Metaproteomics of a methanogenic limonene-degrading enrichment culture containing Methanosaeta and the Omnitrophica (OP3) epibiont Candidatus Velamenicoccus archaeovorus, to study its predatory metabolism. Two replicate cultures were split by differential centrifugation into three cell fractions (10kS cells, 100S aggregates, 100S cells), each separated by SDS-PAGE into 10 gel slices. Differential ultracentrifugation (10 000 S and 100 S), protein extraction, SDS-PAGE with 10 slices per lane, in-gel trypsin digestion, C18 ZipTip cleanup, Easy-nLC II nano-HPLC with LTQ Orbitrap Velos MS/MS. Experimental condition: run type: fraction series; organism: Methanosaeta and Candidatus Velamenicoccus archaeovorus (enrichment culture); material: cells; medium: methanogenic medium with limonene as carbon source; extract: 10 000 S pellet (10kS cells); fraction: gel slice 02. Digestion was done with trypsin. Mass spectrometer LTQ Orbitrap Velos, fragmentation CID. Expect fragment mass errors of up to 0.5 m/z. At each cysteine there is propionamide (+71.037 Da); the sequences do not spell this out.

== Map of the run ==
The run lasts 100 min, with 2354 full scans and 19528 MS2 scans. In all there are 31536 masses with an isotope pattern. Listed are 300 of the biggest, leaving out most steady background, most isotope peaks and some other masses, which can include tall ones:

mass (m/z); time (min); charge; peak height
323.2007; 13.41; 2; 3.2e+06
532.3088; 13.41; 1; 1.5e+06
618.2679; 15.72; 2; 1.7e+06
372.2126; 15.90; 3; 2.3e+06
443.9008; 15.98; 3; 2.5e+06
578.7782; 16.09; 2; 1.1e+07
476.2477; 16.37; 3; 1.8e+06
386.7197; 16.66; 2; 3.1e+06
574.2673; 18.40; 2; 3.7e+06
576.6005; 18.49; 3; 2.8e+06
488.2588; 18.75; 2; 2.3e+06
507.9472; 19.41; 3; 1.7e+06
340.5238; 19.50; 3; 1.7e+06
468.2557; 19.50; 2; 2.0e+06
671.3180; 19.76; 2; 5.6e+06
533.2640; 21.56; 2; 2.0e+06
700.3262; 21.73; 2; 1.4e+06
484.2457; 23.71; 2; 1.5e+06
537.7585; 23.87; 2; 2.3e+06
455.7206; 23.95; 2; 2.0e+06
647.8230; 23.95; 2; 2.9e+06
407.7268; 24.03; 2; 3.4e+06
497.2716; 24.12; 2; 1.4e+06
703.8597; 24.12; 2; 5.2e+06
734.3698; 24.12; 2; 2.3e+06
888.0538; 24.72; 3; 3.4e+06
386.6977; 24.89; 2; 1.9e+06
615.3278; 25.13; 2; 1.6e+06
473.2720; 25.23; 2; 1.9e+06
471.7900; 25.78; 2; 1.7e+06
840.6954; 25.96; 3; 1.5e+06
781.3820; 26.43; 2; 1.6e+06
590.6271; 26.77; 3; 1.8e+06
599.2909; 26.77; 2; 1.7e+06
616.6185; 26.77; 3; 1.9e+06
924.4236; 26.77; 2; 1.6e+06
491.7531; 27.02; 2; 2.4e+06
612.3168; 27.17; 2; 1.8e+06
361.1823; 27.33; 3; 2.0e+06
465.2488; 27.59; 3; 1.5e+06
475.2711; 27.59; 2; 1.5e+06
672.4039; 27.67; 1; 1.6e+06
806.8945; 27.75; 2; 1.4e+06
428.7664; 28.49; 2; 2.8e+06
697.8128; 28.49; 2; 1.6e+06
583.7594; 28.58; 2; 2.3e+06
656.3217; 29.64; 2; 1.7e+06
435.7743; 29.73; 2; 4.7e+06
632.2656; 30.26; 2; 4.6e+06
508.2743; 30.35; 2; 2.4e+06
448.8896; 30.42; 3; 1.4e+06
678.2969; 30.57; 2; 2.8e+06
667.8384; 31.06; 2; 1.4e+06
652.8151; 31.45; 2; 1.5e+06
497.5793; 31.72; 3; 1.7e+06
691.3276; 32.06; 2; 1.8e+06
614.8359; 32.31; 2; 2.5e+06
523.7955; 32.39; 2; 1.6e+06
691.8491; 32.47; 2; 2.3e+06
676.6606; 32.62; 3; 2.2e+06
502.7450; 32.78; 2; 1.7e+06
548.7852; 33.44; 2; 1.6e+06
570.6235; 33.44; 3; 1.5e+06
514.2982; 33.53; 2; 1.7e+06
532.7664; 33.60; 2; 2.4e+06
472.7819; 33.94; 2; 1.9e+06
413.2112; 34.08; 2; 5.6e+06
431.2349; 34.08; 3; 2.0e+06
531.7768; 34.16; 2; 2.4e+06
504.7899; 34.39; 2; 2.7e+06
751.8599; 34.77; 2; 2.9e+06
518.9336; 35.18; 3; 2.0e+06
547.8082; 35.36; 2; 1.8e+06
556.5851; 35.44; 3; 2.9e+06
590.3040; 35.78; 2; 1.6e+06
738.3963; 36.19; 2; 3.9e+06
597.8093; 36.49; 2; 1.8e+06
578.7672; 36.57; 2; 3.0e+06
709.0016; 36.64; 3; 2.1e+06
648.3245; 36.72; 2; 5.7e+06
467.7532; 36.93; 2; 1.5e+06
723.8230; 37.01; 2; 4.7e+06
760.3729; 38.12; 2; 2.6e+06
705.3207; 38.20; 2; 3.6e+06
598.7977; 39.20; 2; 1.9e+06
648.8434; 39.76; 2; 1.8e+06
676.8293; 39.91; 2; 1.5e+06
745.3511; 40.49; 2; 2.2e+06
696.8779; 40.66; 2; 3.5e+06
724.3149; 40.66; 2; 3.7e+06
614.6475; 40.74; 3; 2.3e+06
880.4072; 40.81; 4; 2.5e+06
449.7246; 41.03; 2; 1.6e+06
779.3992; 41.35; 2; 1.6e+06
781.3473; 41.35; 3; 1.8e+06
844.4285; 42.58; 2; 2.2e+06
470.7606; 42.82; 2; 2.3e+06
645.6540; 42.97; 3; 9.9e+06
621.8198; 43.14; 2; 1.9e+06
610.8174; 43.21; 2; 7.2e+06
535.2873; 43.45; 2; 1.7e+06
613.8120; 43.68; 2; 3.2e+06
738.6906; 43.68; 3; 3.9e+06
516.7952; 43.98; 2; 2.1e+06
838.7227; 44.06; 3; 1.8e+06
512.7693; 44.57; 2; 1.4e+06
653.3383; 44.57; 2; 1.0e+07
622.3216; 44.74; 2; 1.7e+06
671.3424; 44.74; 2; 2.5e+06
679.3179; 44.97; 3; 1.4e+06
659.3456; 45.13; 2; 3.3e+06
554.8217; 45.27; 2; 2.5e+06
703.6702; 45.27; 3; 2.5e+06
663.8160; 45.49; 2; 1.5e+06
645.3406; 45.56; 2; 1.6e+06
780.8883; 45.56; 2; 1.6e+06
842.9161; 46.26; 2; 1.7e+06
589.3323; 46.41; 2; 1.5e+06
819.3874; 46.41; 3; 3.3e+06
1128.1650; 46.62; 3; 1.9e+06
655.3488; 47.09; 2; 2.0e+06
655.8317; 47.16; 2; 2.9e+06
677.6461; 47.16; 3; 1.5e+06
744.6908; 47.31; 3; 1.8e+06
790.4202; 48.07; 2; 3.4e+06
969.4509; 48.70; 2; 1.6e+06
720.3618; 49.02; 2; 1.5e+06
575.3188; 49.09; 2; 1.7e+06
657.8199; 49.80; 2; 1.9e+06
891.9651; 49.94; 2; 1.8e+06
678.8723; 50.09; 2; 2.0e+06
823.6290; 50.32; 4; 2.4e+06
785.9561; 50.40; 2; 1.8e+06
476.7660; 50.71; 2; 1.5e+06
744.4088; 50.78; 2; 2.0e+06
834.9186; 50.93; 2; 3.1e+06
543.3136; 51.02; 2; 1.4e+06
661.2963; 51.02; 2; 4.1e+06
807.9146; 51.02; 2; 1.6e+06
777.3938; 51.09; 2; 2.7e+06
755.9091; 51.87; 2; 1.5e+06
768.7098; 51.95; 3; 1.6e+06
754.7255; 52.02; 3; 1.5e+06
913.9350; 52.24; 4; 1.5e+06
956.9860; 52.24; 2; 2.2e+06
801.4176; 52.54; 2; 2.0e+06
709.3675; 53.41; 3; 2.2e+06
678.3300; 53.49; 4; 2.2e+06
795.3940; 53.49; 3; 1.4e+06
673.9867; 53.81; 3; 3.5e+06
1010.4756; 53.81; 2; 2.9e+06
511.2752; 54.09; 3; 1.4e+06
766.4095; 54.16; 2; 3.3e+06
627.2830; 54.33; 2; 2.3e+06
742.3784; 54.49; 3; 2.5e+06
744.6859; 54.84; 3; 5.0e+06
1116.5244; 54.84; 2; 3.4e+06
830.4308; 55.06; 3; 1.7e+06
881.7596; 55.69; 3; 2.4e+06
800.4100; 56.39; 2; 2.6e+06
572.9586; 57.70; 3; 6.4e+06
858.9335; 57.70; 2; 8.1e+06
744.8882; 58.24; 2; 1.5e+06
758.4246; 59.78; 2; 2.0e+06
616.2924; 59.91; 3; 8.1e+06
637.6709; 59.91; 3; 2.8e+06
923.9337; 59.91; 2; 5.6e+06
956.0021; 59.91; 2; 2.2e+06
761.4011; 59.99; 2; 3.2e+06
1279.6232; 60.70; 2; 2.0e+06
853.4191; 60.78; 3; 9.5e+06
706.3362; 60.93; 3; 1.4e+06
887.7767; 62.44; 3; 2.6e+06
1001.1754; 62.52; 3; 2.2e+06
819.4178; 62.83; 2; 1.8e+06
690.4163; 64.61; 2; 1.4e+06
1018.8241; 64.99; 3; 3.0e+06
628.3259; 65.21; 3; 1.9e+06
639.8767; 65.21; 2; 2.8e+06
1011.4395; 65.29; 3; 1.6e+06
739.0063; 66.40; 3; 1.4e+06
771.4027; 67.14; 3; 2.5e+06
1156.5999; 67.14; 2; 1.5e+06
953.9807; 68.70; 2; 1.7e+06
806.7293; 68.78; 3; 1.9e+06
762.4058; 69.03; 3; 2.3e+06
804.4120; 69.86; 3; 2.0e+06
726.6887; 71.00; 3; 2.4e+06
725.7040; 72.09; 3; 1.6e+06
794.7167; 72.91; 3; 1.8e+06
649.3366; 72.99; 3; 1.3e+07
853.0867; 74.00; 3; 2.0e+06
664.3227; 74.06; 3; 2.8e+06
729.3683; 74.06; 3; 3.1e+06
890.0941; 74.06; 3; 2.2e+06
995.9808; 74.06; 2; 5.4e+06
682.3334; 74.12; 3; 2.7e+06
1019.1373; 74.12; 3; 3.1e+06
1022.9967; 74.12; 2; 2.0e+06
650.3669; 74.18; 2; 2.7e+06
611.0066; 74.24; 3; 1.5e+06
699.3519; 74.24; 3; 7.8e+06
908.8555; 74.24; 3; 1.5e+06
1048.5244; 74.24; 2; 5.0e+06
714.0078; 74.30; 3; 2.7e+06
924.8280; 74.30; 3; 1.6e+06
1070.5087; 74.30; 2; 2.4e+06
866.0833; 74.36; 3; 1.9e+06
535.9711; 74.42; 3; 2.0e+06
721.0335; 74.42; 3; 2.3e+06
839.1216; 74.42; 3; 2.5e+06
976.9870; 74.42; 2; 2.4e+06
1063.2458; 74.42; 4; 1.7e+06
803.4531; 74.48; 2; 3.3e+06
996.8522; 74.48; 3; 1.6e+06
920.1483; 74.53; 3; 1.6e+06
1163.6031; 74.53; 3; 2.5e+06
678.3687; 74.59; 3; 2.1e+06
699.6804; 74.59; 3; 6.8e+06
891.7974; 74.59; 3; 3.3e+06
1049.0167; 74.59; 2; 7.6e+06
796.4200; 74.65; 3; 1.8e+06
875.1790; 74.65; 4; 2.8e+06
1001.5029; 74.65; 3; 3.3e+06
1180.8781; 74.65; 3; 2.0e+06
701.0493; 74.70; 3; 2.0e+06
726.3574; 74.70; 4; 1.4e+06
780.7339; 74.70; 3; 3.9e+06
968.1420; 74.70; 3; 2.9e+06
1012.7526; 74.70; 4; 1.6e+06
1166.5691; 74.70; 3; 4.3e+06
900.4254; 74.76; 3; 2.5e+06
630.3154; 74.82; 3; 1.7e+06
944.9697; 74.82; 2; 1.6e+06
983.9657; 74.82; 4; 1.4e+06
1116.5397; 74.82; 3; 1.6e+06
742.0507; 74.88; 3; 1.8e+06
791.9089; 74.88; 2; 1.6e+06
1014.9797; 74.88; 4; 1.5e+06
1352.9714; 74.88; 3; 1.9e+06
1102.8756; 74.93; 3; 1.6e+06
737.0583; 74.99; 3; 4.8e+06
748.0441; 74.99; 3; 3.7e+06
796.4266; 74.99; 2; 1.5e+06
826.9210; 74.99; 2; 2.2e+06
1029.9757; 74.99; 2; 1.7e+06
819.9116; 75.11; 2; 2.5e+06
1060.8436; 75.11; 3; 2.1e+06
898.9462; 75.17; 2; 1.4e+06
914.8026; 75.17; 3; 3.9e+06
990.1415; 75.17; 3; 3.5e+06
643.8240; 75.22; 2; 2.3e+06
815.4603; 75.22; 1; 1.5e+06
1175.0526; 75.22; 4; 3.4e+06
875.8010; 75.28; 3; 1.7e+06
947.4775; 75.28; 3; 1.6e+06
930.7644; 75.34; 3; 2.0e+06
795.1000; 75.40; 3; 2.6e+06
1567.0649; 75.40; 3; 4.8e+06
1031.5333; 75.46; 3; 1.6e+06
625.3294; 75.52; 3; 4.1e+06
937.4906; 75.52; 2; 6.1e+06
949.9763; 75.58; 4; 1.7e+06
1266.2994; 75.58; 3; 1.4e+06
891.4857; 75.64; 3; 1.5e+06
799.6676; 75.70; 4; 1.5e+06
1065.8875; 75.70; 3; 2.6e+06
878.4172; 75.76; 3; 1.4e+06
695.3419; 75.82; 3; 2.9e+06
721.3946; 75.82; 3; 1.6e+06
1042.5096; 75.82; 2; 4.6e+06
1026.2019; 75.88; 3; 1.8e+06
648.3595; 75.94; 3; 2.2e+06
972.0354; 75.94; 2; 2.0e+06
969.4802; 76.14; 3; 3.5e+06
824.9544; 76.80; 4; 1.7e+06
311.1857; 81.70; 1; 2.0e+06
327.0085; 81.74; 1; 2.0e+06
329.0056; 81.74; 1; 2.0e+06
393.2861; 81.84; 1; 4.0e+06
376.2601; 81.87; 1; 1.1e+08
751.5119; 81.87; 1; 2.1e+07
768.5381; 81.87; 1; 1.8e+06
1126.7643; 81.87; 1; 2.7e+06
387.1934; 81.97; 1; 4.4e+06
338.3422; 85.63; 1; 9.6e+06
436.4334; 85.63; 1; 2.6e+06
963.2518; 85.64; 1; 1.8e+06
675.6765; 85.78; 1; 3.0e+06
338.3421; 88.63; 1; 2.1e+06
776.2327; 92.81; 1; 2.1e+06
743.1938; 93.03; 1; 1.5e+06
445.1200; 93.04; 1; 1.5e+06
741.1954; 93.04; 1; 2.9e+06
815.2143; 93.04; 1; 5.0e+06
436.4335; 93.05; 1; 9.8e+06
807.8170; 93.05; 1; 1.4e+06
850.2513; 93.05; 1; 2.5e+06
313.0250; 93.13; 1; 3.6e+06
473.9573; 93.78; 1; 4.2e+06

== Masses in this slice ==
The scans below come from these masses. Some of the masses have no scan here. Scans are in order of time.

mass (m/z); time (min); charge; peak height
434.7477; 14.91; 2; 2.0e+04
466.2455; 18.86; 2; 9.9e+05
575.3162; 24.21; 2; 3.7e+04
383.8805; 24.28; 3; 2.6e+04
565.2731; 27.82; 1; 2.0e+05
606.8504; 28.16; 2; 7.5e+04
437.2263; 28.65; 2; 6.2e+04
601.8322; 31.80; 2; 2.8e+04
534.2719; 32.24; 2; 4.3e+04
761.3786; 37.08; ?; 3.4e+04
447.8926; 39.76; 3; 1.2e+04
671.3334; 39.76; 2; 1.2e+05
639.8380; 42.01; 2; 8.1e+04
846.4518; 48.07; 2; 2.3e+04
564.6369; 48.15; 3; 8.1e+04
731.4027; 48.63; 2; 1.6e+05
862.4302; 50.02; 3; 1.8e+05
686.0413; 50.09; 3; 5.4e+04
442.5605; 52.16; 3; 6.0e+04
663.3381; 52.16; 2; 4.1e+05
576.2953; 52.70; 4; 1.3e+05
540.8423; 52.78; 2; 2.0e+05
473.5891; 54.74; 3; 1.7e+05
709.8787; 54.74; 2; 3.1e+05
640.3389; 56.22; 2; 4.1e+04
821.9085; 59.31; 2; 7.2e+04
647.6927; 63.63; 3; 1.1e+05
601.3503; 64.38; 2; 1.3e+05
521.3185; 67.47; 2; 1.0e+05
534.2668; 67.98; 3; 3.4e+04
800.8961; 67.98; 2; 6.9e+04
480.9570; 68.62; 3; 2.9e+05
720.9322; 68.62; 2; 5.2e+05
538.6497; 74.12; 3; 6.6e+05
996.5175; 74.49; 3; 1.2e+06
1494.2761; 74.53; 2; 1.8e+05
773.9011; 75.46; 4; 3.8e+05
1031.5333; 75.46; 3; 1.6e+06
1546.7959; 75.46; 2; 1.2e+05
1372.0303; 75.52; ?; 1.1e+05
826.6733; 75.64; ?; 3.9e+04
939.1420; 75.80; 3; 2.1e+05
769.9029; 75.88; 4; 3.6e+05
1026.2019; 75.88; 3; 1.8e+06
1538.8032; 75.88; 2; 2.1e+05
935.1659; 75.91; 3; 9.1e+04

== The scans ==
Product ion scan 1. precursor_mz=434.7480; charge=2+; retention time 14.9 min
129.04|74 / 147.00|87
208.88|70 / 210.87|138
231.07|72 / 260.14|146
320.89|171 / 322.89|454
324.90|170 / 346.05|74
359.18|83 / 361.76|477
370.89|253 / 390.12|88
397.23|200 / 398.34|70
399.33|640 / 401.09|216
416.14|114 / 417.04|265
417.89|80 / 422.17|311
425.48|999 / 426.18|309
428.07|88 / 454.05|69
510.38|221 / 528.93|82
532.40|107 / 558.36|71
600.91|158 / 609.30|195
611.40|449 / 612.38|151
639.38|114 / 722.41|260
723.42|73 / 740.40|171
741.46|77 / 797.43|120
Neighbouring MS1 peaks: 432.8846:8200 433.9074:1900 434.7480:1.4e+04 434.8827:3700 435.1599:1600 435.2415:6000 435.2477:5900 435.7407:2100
Rank 1: AGETIHIK [firm, 99%]
Annotation:
129.04 b2
147.00 y1
260.14 y2
359.18 b4
361.76 b7^2 or y6-H2O^2
370.89 y6^2
397.23 y3
398.34 y3+i
399.33 y7^2
425.48 precursor-H2O^2
510.38 y4
609.30 b6
611.40 y5
612.38 y5+i
722.41 b7
740.40 y6
741.46 y6+i
797.43 y7

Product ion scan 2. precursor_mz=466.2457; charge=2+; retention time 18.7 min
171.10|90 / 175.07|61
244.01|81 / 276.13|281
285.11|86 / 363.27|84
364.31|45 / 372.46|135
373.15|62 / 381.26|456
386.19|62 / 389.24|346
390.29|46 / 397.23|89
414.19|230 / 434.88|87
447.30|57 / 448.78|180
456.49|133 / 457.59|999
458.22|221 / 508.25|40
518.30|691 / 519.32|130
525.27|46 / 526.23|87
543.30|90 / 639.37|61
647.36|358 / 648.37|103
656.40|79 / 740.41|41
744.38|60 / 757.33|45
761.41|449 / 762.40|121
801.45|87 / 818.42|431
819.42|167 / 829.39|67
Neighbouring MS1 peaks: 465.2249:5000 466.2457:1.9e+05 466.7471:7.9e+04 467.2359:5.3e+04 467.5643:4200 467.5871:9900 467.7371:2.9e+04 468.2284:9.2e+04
Rank 1: LGNEEITR [firm, 99%]
Annotation:
171.10 b2
175.07 y1
276.13 y2
285.11 b3
381.26 y6^2
386.19 a4
389.24 y3
390.29 y3+i
397.23 b4-NH3
414.19 b4
457.59 precursor-H2O^2
458.22 precursor-NH3^2
518.30 y4
519.32 y4+i
525.27 b5-H2O
526.23 b5-NH3
543.30 b5
639.37 b6-NH3
647.36 y5
648.37 y5+i
656.40 b6
740.41 b7-NH3
744.38 y6-NH3
757.33 b7
761.41 y6
762.40 y6+i
801.45 y7-NH3
818.42 y7
819.42 y7+i

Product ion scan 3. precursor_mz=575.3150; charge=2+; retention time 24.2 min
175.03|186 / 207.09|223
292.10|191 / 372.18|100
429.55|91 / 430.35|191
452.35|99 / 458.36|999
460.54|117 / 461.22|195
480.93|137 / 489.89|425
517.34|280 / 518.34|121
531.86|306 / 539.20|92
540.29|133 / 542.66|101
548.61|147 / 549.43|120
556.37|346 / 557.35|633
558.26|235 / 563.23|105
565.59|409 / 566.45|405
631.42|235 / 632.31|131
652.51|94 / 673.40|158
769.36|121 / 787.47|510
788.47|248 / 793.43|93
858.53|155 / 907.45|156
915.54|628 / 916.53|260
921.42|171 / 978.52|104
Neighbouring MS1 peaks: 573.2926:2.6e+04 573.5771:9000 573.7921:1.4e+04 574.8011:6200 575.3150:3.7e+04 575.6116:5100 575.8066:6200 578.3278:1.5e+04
Rank 1: SFGAGVNELKK [firm, 99%]
Annotation:
207.09 a2
292.10 b3
458.36 y9^2
517.34 y4
518.34 y4+i
531.86 y10^2
631.42 y5
787.47 y7
788.47 y7+i
858.53 y8
915.54 y9
916.53 y9+i

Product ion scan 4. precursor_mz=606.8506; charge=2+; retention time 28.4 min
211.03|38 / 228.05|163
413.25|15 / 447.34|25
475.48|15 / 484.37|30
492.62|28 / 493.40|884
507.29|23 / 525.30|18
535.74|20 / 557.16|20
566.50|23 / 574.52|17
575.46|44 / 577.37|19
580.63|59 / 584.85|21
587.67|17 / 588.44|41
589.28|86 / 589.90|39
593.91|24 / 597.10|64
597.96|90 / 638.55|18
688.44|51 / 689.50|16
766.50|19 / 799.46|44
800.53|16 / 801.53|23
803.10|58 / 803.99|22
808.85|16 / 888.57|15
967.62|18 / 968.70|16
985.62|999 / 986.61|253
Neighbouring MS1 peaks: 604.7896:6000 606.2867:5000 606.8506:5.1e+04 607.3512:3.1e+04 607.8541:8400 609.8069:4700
Rank 1: VQPSILQTQAK [firm, 99%]
Annotation:
211.03 b2-NH3
228.05 b2
447.34 y4
484.37 y9-H2O^2
493.40 y9^2
507.29 b5-H2O
525.30 b5
575.46 y5
597.96 precursor-H2O^2
688.44 y6
689.50 y6+i
766.50 b7
801.53 y7
985.62 y9
986.61 y9+i

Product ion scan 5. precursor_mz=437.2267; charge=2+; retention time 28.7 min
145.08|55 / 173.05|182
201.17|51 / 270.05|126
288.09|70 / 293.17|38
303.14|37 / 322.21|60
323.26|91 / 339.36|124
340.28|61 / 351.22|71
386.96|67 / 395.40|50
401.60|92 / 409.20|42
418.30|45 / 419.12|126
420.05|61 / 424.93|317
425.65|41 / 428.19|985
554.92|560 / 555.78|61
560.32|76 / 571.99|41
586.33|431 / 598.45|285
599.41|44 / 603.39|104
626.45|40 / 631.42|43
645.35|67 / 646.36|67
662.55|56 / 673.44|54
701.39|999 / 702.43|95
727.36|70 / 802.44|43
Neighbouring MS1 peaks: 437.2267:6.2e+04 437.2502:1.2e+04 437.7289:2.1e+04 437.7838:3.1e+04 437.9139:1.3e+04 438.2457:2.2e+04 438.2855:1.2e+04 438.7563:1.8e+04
Rank 1: ATDPWGVK [good, 95%]
Annotation:
145.08 a2
173.05 b2
270.05 b3-H2O
288.09 b3
303.14 y3
351.22 y6^2
401.60 y7^2
428.19 precursor-H2O^2
586.33 y5
701.39 y6
702.43 y6+i
727.36 b7
802.44 y7

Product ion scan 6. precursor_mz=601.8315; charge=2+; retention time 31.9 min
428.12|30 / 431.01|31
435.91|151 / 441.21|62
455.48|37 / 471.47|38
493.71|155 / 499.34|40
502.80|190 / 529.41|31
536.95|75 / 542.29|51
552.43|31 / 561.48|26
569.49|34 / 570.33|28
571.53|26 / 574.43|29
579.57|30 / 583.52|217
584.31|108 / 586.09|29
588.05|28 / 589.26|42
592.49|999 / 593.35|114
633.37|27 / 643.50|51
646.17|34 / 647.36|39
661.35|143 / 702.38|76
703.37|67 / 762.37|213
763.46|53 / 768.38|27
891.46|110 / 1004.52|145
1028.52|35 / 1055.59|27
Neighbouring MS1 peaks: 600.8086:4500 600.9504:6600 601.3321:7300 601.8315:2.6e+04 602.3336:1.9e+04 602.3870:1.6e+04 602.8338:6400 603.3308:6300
Rank 1: VVLETGGCVVR [firm, 99%]
Annotation:
441.21 b4
493.71 y9-H2O^2
502.80 y9^2
542.29 b5
552.43 y10^2
592.49 precursor-H2O^2
661.35 y6
762.37 y7
763.46 y7+i
891.46 y8
1004.52 y9
1028.52 b10

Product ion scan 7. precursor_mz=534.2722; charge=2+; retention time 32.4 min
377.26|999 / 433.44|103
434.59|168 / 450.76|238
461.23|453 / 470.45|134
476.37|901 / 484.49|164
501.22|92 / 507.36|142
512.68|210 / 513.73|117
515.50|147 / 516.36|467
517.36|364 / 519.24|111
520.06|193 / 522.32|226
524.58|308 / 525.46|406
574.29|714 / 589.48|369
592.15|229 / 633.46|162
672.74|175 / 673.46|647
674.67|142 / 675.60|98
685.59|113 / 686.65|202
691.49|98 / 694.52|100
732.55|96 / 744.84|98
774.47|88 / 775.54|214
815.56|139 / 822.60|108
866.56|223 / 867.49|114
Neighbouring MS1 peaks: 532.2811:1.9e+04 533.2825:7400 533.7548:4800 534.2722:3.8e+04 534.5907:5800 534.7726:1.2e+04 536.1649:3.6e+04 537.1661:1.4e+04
Rank 1: EYDALVTTR [firm, 99%]
Annotation:
377.26 y3
461.23 b4-H2O
476.37 y4
525.46 precursor-H2O^2
574.29 b5-H2O
589.48 y5
691.49 b6
774.47 b7-H2O
775.54 y7

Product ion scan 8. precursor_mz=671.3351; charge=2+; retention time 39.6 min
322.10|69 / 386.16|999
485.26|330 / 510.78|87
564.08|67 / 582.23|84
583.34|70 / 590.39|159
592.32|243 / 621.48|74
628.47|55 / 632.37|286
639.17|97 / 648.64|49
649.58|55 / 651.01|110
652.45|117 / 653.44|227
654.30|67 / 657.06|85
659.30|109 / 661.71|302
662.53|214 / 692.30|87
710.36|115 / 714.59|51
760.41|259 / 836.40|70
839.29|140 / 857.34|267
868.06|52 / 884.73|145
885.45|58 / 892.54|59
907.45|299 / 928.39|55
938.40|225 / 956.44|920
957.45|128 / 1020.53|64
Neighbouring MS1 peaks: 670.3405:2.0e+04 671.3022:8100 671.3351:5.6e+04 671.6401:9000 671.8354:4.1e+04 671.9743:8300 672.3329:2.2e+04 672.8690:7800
Rank 1: SAYIM(+15.99)GAFVPNR [firm, 99%]
Annotation:
322.10 b3
386.16 y3
485.26 y4
510.78 y9^2
582.23 b5
592.32 y10^2
632.37 y5
639.17 b6
692.30 b7-H2O
710.36 b7
760.41 y7
839.29 b8-H2O
857.34 b8
907.45 y8
928.39 a9
938.40 b9-H2O
956.44 b9
957.45 b9+i
1020.53 y9

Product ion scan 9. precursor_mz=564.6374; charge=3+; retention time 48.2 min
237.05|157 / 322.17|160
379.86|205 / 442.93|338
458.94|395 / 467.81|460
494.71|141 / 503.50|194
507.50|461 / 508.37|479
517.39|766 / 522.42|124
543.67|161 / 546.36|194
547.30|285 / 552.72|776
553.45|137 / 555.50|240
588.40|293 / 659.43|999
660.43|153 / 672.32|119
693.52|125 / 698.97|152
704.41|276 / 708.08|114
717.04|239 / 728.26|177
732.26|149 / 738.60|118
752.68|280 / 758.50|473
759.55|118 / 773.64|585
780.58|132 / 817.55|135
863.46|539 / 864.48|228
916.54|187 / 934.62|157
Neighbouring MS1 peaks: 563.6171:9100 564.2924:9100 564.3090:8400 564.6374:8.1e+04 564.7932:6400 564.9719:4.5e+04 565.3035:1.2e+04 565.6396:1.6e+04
Rank 1: TRFGLETEVANDVIK [good, 90%]
Annotation:
379.86 y7^2
458.94 b8-H2O^2
467.81 b8^2
494.71 y9^2
508.37 b9-H2O^2
517.39 b9^2
552.72 b10^2
588.40 y5
659.43 y6
660.43 y6+i
704.41 b6
708.08 b13-H2O^2
717.04 b13^2
758.50 y7
759.55 y7+i
773.64 b14^2
916.54 b8-H2O
934.62 b8

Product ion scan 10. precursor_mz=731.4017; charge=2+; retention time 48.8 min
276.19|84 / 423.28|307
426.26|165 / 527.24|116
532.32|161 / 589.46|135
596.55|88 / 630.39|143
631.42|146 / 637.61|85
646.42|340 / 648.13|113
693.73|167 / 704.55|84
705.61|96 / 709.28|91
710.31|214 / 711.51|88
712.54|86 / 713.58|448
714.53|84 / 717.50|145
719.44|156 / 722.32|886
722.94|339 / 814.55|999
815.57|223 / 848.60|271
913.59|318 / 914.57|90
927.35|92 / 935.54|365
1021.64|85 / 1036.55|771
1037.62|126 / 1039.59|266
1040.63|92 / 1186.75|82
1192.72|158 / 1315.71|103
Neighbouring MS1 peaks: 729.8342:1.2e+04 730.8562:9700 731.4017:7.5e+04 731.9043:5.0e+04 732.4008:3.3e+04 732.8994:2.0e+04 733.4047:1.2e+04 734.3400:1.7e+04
Rank 1: GIVGVTSNPTIFEK [firm, 99%]
Annotation:
276.19 y2
423.28 y3
426.26 b5
527.24 b6
646.42 y12^2
717.50 y6-NH3
722.32 precursor-H2O^2
848.60 y7
935.54 y8
1021.64 b11-H2O
1036.55 y9
1037.62 y9+i
1039.59 b11
1040.63 b11+i
1186.75 b12
1192.72 y11
1315.71 b13

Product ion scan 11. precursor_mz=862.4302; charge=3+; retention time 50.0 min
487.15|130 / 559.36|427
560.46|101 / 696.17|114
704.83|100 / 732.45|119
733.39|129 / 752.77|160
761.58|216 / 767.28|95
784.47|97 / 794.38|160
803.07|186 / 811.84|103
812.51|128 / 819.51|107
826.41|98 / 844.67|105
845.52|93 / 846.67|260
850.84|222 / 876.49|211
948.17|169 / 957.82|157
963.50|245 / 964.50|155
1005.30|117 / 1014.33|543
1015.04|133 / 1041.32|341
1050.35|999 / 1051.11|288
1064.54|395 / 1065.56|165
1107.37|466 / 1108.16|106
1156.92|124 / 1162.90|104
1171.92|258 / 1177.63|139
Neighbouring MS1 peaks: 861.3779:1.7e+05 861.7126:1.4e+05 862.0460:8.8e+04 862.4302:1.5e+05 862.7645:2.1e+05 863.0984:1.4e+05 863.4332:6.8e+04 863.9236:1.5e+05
Rank 1: NEENPEASKPAQLLTSGM(+15.99)IPLSDK [firm, 99%]
Annotation:
487.15 b4
559.36 y5
560.46 y5+i
704.83 b13^2
761.58 b14^2
767.28 b7-NH3
784.47 b7
803.07 b15-H2O^2
811.84 b15^2
819.51 y7
876.49 y8
963.50 y9
964.50 y9+i
1014.33 b19^2
1050.35 y20^2
1064.54 y10
1065.56 y10+i
1107.37 y21^2
1162.90 b22^2 or y22-H2O^2
1171.92 y22^2
1177.63 y11

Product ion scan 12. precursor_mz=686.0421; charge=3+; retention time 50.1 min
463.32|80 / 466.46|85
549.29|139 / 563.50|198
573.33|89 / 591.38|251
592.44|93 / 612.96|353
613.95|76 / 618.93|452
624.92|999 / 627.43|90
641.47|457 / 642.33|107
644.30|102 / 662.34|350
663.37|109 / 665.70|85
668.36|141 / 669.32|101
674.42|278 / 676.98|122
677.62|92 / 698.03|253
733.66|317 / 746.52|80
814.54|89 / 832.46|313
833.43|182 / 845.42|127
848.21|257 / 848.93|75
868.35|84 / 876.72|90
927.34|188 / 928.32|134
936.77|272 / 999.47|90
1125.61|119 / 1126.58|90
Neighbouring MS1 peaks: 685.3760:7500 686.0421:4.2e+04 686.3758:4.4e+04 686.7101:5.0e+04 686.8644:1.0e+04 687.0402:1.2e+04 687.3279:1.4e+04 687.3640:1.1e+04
Rank 1: AIPLAMEGKDVVGIAQTGTGK [firm, 99%]
Annotation:
463.32 y5
466.46 y10^2 or b5
563.50 b11^2
573.33 y12^2 or y6-H2O
591.38 y6
592.44 y6+i
612.96 b12^2
624.92 y19^3
641.47 b13^2
644.30 y7-H2O
662.34 y7
663.37 y7+i
698.03 b14^2
733.66 b15^2
814.54 y9-H2O
832.46 y9
833.43 y9+i
848.21 b17^2
876.72 b18^2
927.34 b19^2
936.77 y19^2
1125.61 b11
1126.58 b11+i

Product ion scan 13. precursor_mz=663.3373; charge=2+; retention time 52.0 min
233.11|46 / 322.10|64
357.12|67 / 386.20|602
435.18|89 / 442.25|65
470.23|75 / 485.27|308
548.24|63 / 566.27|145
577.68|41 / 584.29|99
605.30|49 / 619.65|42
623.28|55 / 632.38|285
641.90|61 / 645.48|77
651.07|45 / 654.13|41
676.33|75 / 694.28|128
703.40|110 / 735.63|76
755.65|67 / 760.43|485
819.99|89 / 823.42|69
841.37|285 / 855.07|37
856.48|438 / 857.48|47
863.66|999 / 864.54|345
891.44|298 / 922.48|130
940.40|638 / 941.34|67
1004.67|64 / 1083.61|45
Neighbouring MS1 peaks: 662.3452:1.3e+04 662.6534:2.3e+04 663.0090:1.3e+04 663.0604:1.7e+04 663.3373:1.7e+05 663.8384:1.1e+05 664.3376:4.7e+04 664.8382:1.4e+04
Against scan 8, this peptide measures about 16.00 Da lighter. Shared peaks include scan 8's b3, y3, y4, y5 and y7. Moved by the same mass: scan 8's b5 to 566.27, b6 to 623.28, b7 to 694.28, b8 to 841.37, b9 to 940.40.
Rank 1: SAYIMGAFVPNR [firm, 99%]
Annotation:
322.10 b3
386.20 y3
435.18 b4
485.27 y4
548.24 b5-H2O
566.27 b5
584.29 y10^2
605.30 b6-H2O
623.28 b6
632.38 y5
676.33 b7-H2O
694.28 b7
703.40 y6
760.43 y7
823.42 b8-H2O
841.37 b8
891.44 y8
922.48 b9-H2O
940.40 b9
941.34 b9+i
1004.67 y9

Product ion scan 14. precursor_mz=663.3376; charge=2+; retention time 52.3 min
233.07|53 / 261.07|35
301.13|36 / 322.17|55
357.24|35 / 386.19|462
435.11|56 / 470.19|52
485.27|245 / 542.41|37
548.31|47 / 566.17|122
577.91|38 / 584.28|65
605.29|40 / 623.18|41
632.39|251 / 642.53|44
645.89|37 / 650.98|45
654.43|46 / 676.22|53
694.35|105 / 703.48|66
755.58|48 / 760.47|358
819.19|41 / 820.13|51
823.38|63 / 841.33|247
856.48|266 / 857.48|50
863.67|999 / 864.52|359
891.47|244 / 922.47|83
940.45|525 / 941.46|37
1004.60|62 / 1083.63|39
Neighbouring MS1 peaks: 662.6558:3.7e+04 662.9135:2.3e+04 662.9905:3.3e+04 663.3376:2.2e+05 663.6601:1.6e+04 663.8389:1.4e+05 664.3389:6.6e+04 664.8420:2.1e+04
The same precursor as scan 13 and at about the same time. Recurring here: that scan's y3, y4, y5, y6, y7, y8, y9 and y10^2.
Rank 1: SAYIMGAFVPNR [firm, 99%]
Annotation:
322.17 b3
386.19 y3
435.11 b4
485.27 y4
548.31 b5-H2O
566.17 b5
584.28 y10^2
605.29 b6-H2O
623.18 b6
632.39 y5
654.43 precursor-H2O^2
694.35 b7
703.48 y6
760.47 y7
823.38 b8-H2O
841.33 b8
891.47 y8
922.47 b9-H2O
940.45 b9
941.46 b9+i
1004.60 y9

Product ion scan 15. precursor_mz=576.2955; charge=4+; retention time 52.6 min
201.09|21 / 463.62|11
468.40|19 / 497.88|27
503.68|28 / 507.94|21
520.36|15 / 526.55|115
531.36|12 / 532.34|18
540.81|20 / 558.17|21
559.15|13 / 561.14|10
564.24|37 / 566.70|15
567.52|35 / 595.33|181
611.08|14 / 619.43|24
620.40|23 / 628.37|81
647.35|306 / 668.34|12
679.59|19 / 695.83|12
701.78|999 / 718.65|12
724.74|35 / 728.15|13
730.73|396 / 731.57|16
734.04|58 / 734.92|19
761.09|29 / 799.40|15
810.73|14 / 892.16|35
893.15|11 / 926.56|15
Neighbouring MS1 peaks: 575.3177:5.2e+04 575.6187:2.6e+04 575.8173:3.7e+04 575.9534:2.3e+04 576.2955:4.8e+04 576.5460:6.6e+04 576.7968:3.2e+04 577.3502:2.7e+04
Rank 1: no confident match

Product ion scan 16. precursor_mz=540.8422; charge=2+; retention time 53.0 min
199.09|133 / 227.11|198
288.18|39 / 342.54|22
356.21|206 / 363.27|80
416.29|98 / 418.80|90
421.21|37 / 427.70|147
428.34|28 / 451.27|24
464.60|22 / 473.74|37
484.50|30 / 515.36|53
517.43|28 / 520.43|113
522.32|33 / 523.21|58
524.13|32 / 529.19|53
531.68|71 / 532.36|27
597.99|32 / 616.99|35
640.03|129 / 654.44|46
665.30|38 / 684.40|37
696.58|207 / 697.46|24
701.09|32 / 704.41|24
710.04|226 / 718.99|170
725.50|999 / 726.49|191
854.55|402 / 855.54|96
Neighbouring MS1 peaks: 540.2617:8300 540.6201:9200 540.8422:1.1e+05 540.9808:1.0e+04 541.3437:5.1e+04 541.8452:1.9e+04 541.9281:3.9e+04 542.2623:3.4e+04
Rank 1: ILEPLVQLR [firm, 99%]
Annotation:
199.09 a2
227.11 b2
288.18 y2
356.21 b3
363.27 y6^2
416.29 y3
418.80 y7-H2O^2
427.70 y7^2
484.50 y8^2
515.36 y4
665.30 b6
725.50 y6
726.49 y6+i
854.55 y7
855.54 y7+i

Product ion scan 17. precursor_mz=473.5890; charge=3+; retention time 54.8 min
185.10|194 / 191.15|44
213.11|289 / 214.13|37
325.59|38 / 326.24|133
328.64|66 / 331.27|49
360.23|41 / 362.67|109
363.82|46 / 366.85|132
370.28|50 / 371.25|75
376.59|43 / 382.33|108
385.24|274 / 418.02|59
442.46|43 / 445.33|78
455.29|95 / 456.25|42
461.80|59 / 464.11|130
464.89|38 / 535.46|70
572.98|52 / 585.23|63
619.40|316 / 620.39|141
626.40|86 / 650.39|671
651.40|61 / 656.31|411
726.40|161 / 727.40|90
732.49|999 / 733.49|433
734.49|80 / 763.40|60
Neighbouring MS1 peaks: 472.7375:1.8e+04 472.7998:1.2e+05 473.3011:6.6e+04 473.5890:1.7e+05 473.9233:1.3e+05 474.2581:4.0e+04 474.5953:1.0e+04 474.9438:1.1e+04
Rank 1: IEEVNAIDFIQK [good, 90%]
Annotation:
328.64 b6^2
370.28 y3-H2O
371.25 y3-NH3
382.33 y6^2
385.24 b7^2
418.02 y7^2
535.46 y4
572.98 b10^2
585.23 b5
650.39 y5
651.40 y5+i
656.31 b6
763.40 y6

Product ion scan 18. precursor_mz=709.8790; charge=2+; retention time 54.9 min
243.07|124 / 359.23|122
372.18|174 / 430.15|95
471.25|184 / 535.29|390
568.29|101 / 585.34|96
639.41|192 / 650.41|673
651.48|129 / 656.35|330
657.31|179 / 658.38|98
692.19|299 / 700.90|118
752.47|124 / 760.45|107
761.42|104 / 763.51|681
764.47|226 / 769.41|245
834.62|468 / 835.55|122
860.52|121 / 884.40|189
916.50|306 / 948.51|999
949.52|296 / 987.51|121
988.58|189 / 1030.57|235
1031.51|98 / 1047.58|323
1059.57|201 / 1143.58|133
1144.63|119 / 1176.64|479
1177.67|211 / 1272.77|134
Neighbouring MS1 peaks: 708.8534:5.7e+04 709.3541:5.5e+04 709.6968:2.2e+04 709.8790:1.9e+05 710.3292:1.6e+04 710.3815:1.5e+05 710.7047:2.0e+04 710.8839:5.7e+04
The same neutral mass as scan 17, in a different charge state and at about the same time. The peaks in common include that scan's b5, b6, y4, y5 and y6.
Rank 1: IEEVNAIDFIQK [firm, 99%]
Annotation:
243.07 b2
372.18 b3
471.25 b4
535.29 y4
568.29 b5-NH3
585.34 b5
650.41 y5
651.48 y5+i
656.35 b6
657.31 b6+i
700.90 precursor-H2O^2
752.47 b7-NH3
763.51 y6
764.47 y6+i
769.41 b7
834.62 y7
835.55 y7+i
884.40 b8
948.51 y8
949.52 y8+i
1030.57 y9-NH3
1031.51 b9
1047.58 y9
1144.63 b10
1176.64 y10
1177.67 y10+i
1272.77 b11

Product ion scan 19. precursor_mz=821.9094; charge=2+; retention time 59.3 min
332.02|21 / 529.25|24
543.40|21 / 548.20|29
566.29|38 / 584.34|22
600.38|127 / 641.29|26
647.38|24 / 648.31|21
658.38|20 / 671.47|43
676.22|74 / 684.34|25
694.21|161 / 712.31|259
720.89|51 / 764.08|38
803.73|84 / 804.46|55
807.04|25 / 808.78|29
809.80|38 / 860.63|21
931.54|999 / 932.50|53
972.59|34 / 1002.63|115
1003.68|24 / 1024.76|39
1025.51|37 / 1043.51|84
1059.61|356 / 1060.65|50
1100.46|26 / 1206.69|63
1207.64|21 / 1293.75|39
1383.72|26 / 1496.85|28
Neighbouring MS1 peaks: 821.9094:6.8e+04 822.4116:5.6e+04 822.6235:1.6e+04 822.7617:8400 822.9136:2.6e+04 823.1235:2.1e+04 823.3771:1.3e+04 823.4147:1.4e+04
Rank 1: DSFSFGAPYAGPSVIK [firm, 99%]
Annotation:
543.40 y5
566.29 b5-H2O
584.34 b5
600.38 y6
641.29 b6
647.38 y13^2
671.47 y7
684.34 a7
694.21 b7-H2O
712.31 b7
720.89 y14^2
931.54 y9
932.50 y9+i
972.59 b9
1002.63 y10
1003.68 y10+i
1025.51 b10-H2O
1043.51 b10
1059.61 y11
1060.65 y11+i
1100.46 b11
1206.69 y12
1207.64 y12+i
1293.75 y13
1383.72 b14
1496.85 b15

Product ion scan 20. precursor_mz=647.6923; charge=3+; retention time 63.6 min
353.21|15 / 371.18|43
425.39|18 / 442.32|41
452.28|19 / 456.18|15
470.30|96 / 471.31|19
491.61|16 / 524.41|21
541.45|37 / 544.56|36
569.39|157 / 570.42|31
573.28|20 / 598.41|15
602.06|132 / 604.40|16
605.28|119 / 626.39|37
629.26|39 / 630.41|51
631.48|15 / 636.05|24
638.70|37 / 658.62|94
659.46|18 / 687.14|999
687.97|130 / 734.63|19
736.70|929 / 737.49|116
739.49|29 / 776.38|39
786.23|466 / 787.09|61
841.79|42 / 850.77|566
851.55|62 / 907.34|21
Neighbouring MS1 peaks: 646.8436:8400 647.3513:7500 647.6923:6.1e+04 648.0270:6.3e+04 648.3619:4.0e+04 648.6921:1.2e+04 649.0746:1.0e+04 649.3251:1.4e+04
Rank 1: AGIEVVGIDLDASKVDAIR [firm, 99%]
Annotation:
371.18 b4
442.32 a5
470.30 b5
471.31 b5+i
544.56 y10^2
569.39 b6
570.42 b6+i
573.28 y5
602.06 y11^2
605.28 y17^3
626.39 b7
658.62 y12^2
687.14 y13^2
736.70 y14^2
739.49 b8
786.23 y15^2
850.77 y16^2

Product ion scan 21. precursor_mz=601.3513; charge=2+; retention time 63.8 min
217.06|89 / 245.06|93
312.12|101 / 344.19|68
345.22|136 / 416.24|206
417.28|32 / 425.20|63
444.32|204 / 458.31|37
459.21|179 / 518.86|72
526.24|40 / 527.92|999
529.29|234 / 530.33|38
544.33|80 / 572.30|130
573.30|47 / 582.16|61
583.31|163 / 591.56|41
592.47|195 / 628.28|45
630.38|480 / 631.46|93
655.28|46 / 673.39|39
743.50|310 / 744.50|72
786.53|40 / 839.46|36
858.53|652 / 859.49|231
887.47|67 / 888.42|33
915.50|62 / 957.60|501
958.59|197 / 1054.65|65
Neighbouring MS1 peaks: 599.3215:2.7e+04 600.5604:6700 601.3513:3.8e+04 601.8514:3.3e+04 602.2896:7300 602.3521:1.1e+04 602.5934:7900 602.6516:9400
Rank 1: FPVDLTIAGIR [firm, 99%]
Annotation:
217.06 a2
245.06 b2
344.19 b3
345.22 y3
416.24 y4
417.28 y4+i
459.21 b4
518.86 y10-H2O^2
527.92 y10^2
529.29 y5
530.33 y5+i
544.33 a5
572.30 b5
573.30 b5+i
592.47 precursor-H2O^2
630.38 y6
631.46 y6+i
655.28 b6-H2O
673.39 b6
743.50 y7
744.50 y7+i
786.53 b7
839.46 b8-H2O
858.53 y8
859.49 y8+i
957.60 y9
958.59 y9+i
1054.65 y10

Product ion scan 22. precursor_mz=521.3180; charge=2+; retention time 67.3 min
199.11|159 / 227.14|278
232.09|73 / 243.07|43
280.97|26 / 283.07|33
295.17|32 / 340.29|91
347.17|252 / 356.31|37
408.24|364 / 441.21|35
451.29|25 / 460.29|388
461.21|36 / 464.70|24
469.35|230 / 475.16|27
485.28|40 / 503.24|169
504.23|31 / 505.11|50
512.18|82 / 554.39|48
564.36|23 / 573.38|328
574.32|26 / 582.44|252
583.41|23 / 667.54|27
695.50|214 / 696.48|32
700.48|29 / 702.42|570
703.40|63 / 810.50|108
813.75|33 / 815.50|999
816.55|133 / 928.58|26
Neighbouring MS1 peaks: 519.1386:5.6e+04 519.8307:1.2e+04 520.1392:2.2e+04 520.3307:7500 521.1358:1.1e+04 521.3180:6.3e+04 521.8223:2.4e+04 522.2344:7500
Rank 1: LLIELLDGR [firm, 99%]
Annotation:
199.11 a2
227.14 b2
232.09 y2
340.29 b3
347.17 y3
408.24 y7^2
451.29 b4-H2O
460.29 y4
461.21 y4+i
469.35 b4
512.18 precursor-H2O^2
554.39 a5
564.36 b5-H2O
573.38 y5
574.32 y5+i
582.44 b5
583.41 b5+i
667.54 a6
695.50 b6
696.48 b6+i
702.42 y6
703.40 y6+i
810.50 b7
815.50 y7
816.55 y7+i
928.58 y8

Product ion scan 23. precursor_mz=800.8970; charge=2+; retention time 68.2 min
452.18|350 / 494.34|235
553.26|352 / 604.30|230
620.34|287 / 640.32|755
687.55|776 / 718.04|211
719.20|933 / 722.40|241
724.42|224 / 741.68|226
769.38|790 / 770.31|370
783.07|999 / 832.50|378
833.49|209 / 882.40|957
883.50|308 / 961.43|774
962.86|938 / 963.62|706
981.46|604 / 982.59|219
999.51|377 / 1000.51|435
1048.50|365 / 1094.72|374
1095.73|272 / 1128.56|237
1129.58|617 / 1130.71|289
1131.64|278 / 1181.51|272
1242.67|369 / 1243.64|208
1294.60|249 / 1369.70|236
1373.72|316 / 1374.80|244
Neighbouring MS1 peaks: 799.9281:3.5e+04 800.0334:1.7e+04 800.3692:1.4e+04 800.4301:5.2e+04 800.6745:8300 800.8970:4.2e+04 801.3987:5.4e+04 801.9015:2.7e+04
Rank 1: DLDYLVLESTYGGR [firm, 99%]
Annotation:
452.18 y4
553.26 y5
620.34 b5
640.32 y6
769.38 y7
770.31 y7+i
832.50 b7
833.49 b7+i
882.40 y8
883.50 y8+i
961.43 b8
981.46 y9
982.59 y9+i
1048.50 b9
1094.72 y10
1095.73 y10+i
1294.60 b11-H2O
1369.70 b12

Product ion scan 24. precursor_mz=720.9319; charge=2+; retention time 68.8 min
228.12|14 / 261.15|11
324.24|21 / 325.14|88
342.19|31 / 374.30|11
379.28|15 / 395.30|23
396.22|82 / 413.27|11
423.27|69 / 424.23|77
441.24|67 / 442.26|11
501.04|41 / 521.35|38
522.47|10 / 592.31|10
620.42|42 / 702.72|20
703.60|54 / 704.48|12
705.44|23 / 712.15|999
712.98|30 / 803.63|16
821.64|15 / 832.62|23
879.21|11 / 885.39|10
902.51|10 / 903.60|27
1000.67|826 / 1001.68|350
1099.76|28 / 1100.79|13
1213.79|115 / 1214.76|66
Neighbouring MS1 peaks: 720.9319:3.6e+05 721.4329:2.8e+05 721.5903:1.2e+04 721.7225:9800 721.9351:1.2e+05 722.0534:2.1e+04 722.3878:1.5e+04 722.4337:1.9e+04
Rank 1: QVNVPAIVVFLNK [firm, 99%]
Annotation:
261.15 y2
324.24 b3-H2O
325.14 b3-NH3
342.19 b3
374.30 y3
423.27 b4-H2O
424.23 b4-NH3
441.24 b4
442.26 b4+i
501.04 y9^2
592.31 b6-NH3
620.42 y5
705.44 b7-NH3
712.15 precursor-H2O^2
832.62 y7
1000.67 y9
1001.68 y9+i
1099.76 y10
1100.79 y10+i
1213.79 y11
1214.76 y11+i

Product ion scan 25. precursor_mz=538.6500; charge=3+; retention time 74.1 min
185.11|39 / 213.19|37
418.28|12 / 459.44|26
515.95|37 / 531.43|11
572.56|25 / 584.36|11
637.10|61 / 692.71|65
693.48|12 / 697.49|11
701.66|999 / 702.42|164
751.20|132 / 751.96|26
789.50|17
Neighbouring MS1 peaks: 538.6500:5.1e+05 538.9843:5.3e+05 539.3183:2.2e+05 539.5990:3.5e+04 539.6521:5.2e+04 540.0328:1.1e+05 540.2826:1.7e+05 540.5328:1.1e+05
Rank 1: LVEEIIKEELSALK [firm, 99%]
Annotation:
185.11 a2
213.19 b2
418.28 y4
459.44 y8^2
515.95 y9^2
531.43 y5
572.56 y10^2
584.36 b5
637.10 y11^2
697.49 b6
701.66 y12^2
751.20 y13^2
789.50 y7

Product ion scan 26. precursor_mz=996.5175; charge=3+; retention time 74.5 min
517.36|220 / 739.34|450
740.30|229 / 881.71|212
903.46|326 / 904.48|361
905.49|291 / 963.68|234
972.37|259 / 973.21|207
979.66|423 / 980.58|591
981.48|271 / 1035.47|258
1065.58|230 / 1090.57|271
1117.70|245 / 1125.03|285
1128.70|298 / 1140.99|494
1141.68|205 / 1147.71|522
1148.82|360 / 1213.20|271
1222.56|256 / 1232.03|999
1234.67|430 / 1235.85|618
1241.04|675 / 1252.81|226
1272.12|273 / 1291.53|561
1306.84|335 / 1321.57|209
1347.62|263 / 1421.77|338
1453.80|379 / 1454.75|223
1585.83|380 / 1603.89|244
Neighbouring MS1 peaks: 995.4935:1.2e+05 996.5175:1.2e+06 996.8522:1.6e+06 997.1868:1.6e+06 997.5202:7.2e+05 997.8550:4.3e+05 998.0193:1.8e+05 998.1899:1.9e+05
Rank 1: VNTSYEFGVPQSILFASGVSPVTVTPYK [tentative, 60%] or other [tentative, 40%]
Annotation:
904.48 y8
1065.58 y21-NH3^2 or y21-H2O^2
1090.57 y10
1140.99 b22^2
1147.71 y11 or y22^2
1222.56 b11
1234.67 y12
1241.04 b24^2
1291.53 b25^2 or b12-H2O

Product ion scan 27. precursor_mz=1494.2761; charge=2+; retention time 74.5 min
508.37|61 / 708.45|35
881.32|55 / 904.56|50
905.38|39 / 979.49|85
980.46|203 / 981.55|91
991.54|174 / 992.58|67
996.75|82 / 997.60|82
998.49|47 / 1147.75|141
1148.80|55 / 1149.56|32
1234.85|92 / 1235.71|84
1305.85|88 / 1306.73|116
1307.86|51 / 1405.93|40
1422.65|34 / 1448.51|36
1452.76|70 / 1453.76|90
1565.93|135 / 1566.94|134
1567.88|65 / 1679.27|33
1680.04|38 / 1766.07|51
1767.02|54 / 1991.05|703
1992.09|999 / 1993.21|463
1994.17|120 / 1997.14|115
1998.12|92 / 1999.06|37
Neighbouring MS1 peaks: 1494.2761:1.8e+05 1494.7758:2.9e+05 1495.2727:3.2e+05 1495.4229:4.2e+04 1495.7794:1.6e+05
Rank 1: VNTSYEFGVPQSILFASGVSPVTVTPYK [good, 90%]
Annotation:
508.37 y4
708.45 y6
881.32 b8-NH3
904.56 y8
979.49 b9-H2O
980.46 b9-NH3
981.55 b9-NH3+i
991.54 y9
992.58 y9+i
1147.75 y11
1148.80 y11+i
1234.85 y12
1235.71 y12+i
1305.85 y13
1405.93 b13-NH3
1422.65 b13
1452.76 y14
1565.93 y15
1566.94 y15+i
1679.27 y16
1766.07 y17
1767.02 y17+i
1991.05 y19
1992.09 y19+i
1997.14 b19
1998.12 b19+i

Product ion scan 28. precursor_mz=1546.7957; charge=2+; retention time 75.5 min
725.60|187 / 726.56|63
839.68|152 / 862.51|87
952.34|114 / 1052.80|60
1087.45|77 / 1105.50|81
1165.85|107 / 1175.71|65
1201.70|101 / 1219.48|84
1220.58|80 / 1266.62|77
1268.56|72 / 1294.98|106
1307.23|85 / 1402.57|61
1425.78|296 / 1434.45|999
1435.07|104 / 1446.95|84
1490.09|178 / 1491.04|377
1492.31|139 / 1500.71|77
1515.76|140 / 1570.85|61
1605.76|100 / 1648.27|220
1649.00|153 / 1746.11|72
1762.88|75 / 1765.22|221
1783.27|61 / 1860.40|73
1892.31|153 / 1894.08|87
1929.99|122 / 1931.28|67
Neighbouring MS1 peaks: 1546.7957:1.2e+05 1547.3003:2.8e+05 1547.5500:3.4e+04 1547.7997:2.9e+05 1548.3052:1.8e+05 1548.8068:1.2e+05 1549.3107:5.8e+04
Rank 1: ILPEEDM(+15.99)PFLEDGTPVELVLNPLGVPSR [good, 90%]
Annotation:
725.60 y7
726.56 y7+i
839.68 y8
1201.70 b10
1490.09 y14
1648.27 y16
1746.11 y17-NH3
1892.31 y18

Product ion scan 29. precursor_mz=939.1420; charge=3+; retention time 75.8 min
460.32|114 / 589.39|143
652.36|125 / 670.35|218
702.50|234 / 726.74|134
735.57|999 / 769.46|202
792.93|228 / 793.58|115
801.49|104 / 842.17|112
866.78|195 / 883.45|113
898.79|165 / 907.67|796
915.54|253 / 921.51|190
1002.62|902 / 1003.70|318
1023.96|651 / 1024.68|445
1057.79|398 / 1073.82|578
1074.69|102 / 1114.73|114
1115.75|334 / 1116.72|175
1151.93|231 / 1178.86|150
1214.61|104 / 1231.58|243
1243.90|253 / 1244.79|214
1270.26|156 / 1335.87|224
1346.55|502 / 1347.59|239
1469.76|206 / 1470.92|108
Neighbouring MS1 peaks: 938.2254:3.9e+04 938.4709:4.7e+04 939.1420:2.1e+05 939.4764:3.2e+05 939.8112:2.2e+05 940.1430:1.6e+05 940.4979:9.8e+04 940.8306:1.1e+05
Rank 1: EAQGQGVVNSNFDPEQISNVLESILK [firm, 99%]
Annotation:
460.32 y4
589.39 y5
652.36 b7-H2O
670.35 b7
702.50 y6
735.57 y13^2
769.46 b8
792.93 y14^2
801.49 y7
842.17 b16-H2O^2
866.78 y15^2
883.45 b9
907.67 b17^2
915.54 y8
1002.62 y9
1003.70 y9+i
1023.96 y18^2
1057.79 b20^2
1073.82 y19^2
1115.75 y10
1116.72 y10+i
1151.93 y21^2
1178.86 b22^2
1214.61 b12-NH3
1231.58 b12
1243.90 y11
1244.79 y11+i
1346.55 b13
1347.59 b13+i
1469.76 y13
1470.92 y13+i

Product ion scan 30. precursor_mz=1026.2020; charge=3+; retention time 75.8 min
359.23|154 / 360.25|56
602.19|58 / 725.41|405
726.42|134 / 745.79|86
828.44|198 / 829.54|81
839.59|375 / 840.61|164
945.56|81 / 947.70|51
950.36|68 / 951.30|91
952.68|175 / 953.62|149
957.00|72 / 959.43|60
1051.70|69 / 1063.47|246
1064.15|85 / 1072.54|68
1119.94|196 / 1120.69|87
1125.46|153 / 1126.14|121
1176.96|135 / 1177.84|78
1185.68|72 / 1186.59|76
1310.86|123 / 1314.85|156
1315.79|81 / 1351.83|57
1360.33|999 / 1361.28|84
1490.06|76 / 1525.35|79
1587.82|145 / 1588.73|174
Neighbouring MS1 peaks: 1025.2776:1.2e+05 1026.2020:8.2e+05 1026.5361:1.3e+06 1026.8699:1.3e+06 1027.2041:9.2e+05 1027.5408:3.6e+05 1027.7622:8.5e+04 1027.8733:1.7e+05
Against scan 28, the neutral mass is about 15.99 Da lighter. Recurring here: scan 28's y7, y8 and y14. Shifted by that mass: that scan's b10 to 1185.68.
Rank 1: ILPEEDMPFLEDGTPVELVLNPLGVPSR [good, 90%]
Annotation:
359.23 y3
725.41 y7
726.42 y7+i
745.79 y14^2
828.44 b7
829.54 b7+i
839.59 y8
840.61 y8+i
952.68 y9
957.00 b17^2
1051.70 y10
1063.47 b19^2
1072.54 b9
1119.94 b20^2
1125.46 y21^2
1176.96 b21^2
1185.68 b10
1314.85 b11
1315.79 b11+i
1490.06 y14
1587.82 b14
1588.73 b14+i

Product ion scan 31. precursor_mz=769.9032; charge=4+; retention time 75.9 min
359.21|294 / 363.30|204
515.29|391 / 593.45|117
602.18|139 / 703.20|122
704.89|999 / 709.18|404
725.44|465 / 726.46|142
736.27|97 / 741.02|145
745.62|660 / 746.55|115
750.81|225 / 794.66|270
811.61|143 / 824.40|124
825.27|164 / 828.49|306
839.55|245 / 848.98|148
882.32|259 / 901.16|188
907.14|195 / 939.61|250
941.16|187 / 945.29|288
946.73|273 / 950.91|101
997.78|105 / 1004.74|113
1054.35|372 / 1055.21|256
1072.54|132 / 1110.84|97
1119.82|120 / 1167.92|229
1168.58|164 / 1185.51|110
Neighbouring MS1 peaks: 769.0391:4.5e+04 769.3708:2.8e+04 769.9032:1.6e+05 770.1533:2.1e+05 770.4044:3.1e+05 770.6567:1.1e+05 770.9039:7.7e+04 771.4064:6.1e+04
Same neutral mass as scan 30, in a different charge state and at about the same time. Recurring here: that scan's b7, b9, b10, b20^2, y3, y7, y8 and y14^2.
Rank 1: ILPEEDMPFLEDGTPVELVLNPLGVPSR [good, 90%]
Annotation:
359.21 y3
363.30 y7^2
515.29 y5
593.45 b10^2
725.44 y7
726.46 y7+i
745.62 y14^2
794.66 b14^2
824.40 y16^2
828.49 b7
839.55 y8
882.32 y17^2
946.73 y18^2
1004.74 b18-H2O^2
1054.35 b19-H2O^2
1072.54 b9
1119.82 b20^2
1185.51 b10

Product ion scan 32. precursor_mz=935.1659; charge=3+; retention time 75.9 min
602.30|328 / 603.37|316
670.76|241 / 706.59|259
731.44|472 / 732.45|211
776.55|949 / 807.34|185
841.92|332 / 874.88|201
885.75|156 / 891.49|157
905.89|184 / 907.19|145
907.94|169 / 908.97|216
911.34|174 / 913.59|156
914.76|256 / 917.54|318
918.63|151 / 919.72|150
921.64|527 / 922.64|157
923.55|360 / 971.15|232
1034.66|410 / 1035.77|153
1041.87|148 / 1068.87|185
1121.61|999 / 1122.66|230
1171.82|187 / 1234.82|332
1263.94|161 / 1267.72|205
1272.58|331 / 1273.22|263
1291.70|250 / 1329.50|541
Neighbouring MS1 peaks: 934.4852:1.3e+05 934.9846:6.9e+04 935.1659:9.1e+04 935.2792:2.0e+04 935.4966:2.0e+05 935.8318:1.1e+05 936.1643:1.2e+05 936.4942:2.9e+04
Rank 1: QYQVLVNPDALVATGISINDVMMALK [good, 90%]
Annotation:
706.59 b13^2
731.44 b6
776.55 b15-H2O^2
807.34 y7
841.92 b16^2
885.75 b17^2
921.64 y8
922.64 y8+i
971.15 y19-H2O^2
1034.66 y9
1035.77 y9+i
1121.61 y10
1122.66 y10+i
1171.82 b22^2
1234.82 y11
1263.94 b24-H2O^2
1272.58 b24^2
1291.70 y12
1329.50 b25^2

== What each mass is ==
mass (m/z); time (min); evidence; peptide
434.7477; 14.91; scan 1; AGETIHIK
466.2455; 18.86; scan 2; LGNEEITR
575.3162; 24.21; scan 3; SFGAGVNELKK
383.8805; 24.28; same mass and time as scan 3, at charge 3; SFGAGVNELKK
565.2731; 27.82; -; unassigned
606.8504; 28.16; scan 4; VQPSILQTQAK
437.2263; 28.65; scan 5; ATDPWGVK
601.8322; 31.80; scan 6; VVLETGGCVVR
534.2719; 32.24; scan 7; EYDALVTTR
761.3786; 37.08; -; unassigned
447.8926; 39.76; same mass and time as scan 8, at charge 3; SAYIM(+15.99)GAFVPNR
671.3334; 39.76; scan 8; SAYIM(+15.99)GAFVPNR
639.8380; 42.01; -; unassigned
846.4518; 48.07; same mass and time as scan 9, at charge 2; TRFGLETEVANDVIK
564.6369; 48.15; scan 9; TRFGLETEVANDVIK
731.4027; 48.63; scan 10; GIVGVTSNPTIFEK
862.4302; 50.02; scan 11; NEENPEASKPAQLLTSGM(+15.99)IPLSDK
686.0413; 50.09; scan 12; AIPLAMEGKDVVGIAQTGTGK
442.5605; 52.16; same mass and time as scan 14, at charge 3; SAYIMGAFVPNR
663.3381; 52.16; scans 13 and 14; SAYIMGAFVPNR
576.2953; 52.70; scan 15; unassigned
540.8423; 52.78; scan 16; ILEPLVQLR
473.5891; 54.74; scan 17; IEEVNAIDFIQK
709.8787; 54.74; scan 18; IEEVNAIDFIQK
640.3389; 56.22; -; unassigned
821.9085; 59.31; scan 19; DSFSFGAPYAGPSVIK
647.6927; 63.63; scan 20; AGIEVVGIDLDASKVDAIR
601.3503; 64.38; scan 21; FPVDLTIAGIR
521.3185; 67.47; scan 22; LLIELLDGR
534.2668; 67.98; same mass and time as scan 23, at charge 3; DLDYLVLESTYGGR
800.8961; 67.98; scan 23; DLDYLVLESTYGGR
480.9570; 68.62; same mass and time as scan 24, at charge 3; QVNVPAIVVFLNK
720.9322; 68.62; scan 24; QVNVPAIVVFLNK
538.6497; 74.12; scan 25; LVEEIIKEELSALK
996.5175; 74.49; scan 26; VNTSYEFGVPQSILFASGVSPVTVTPYK (uncertain)
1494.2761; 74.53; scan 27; VNTSYEFGVPQSILFASGVSPVTVTPYK
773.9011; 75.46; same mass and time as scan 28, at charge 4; ILPEEDM(+15.99)PFLEDGTPVELVLNPLGVPSR
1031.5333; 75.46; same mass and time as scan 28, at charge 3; ILPEEDM(+15.99)PFLEDGTPVELVLNPLGVPSR
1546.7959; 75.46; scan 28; ILPEEDM(+15.99)PFLEDGTPVELVLNPLGVPSR
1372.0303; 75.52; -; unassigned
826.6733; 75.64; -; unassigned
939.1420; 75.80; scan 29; EAQGQGVVNSNFDPEQISNVLESILK
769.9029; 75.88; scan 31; ILPEEDMPFLEDGTPVELVLNPLGVPSR
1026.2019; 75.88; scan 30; ILPEEDMPFLEDGTPVELVLNPLGVPSR
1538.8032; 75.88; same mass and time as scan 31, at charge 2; ILPEEDMPFLEDGTPVELVLNPLGVPSR
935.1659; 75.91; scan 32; QYQVLVNPDALVATGISINDVMMALK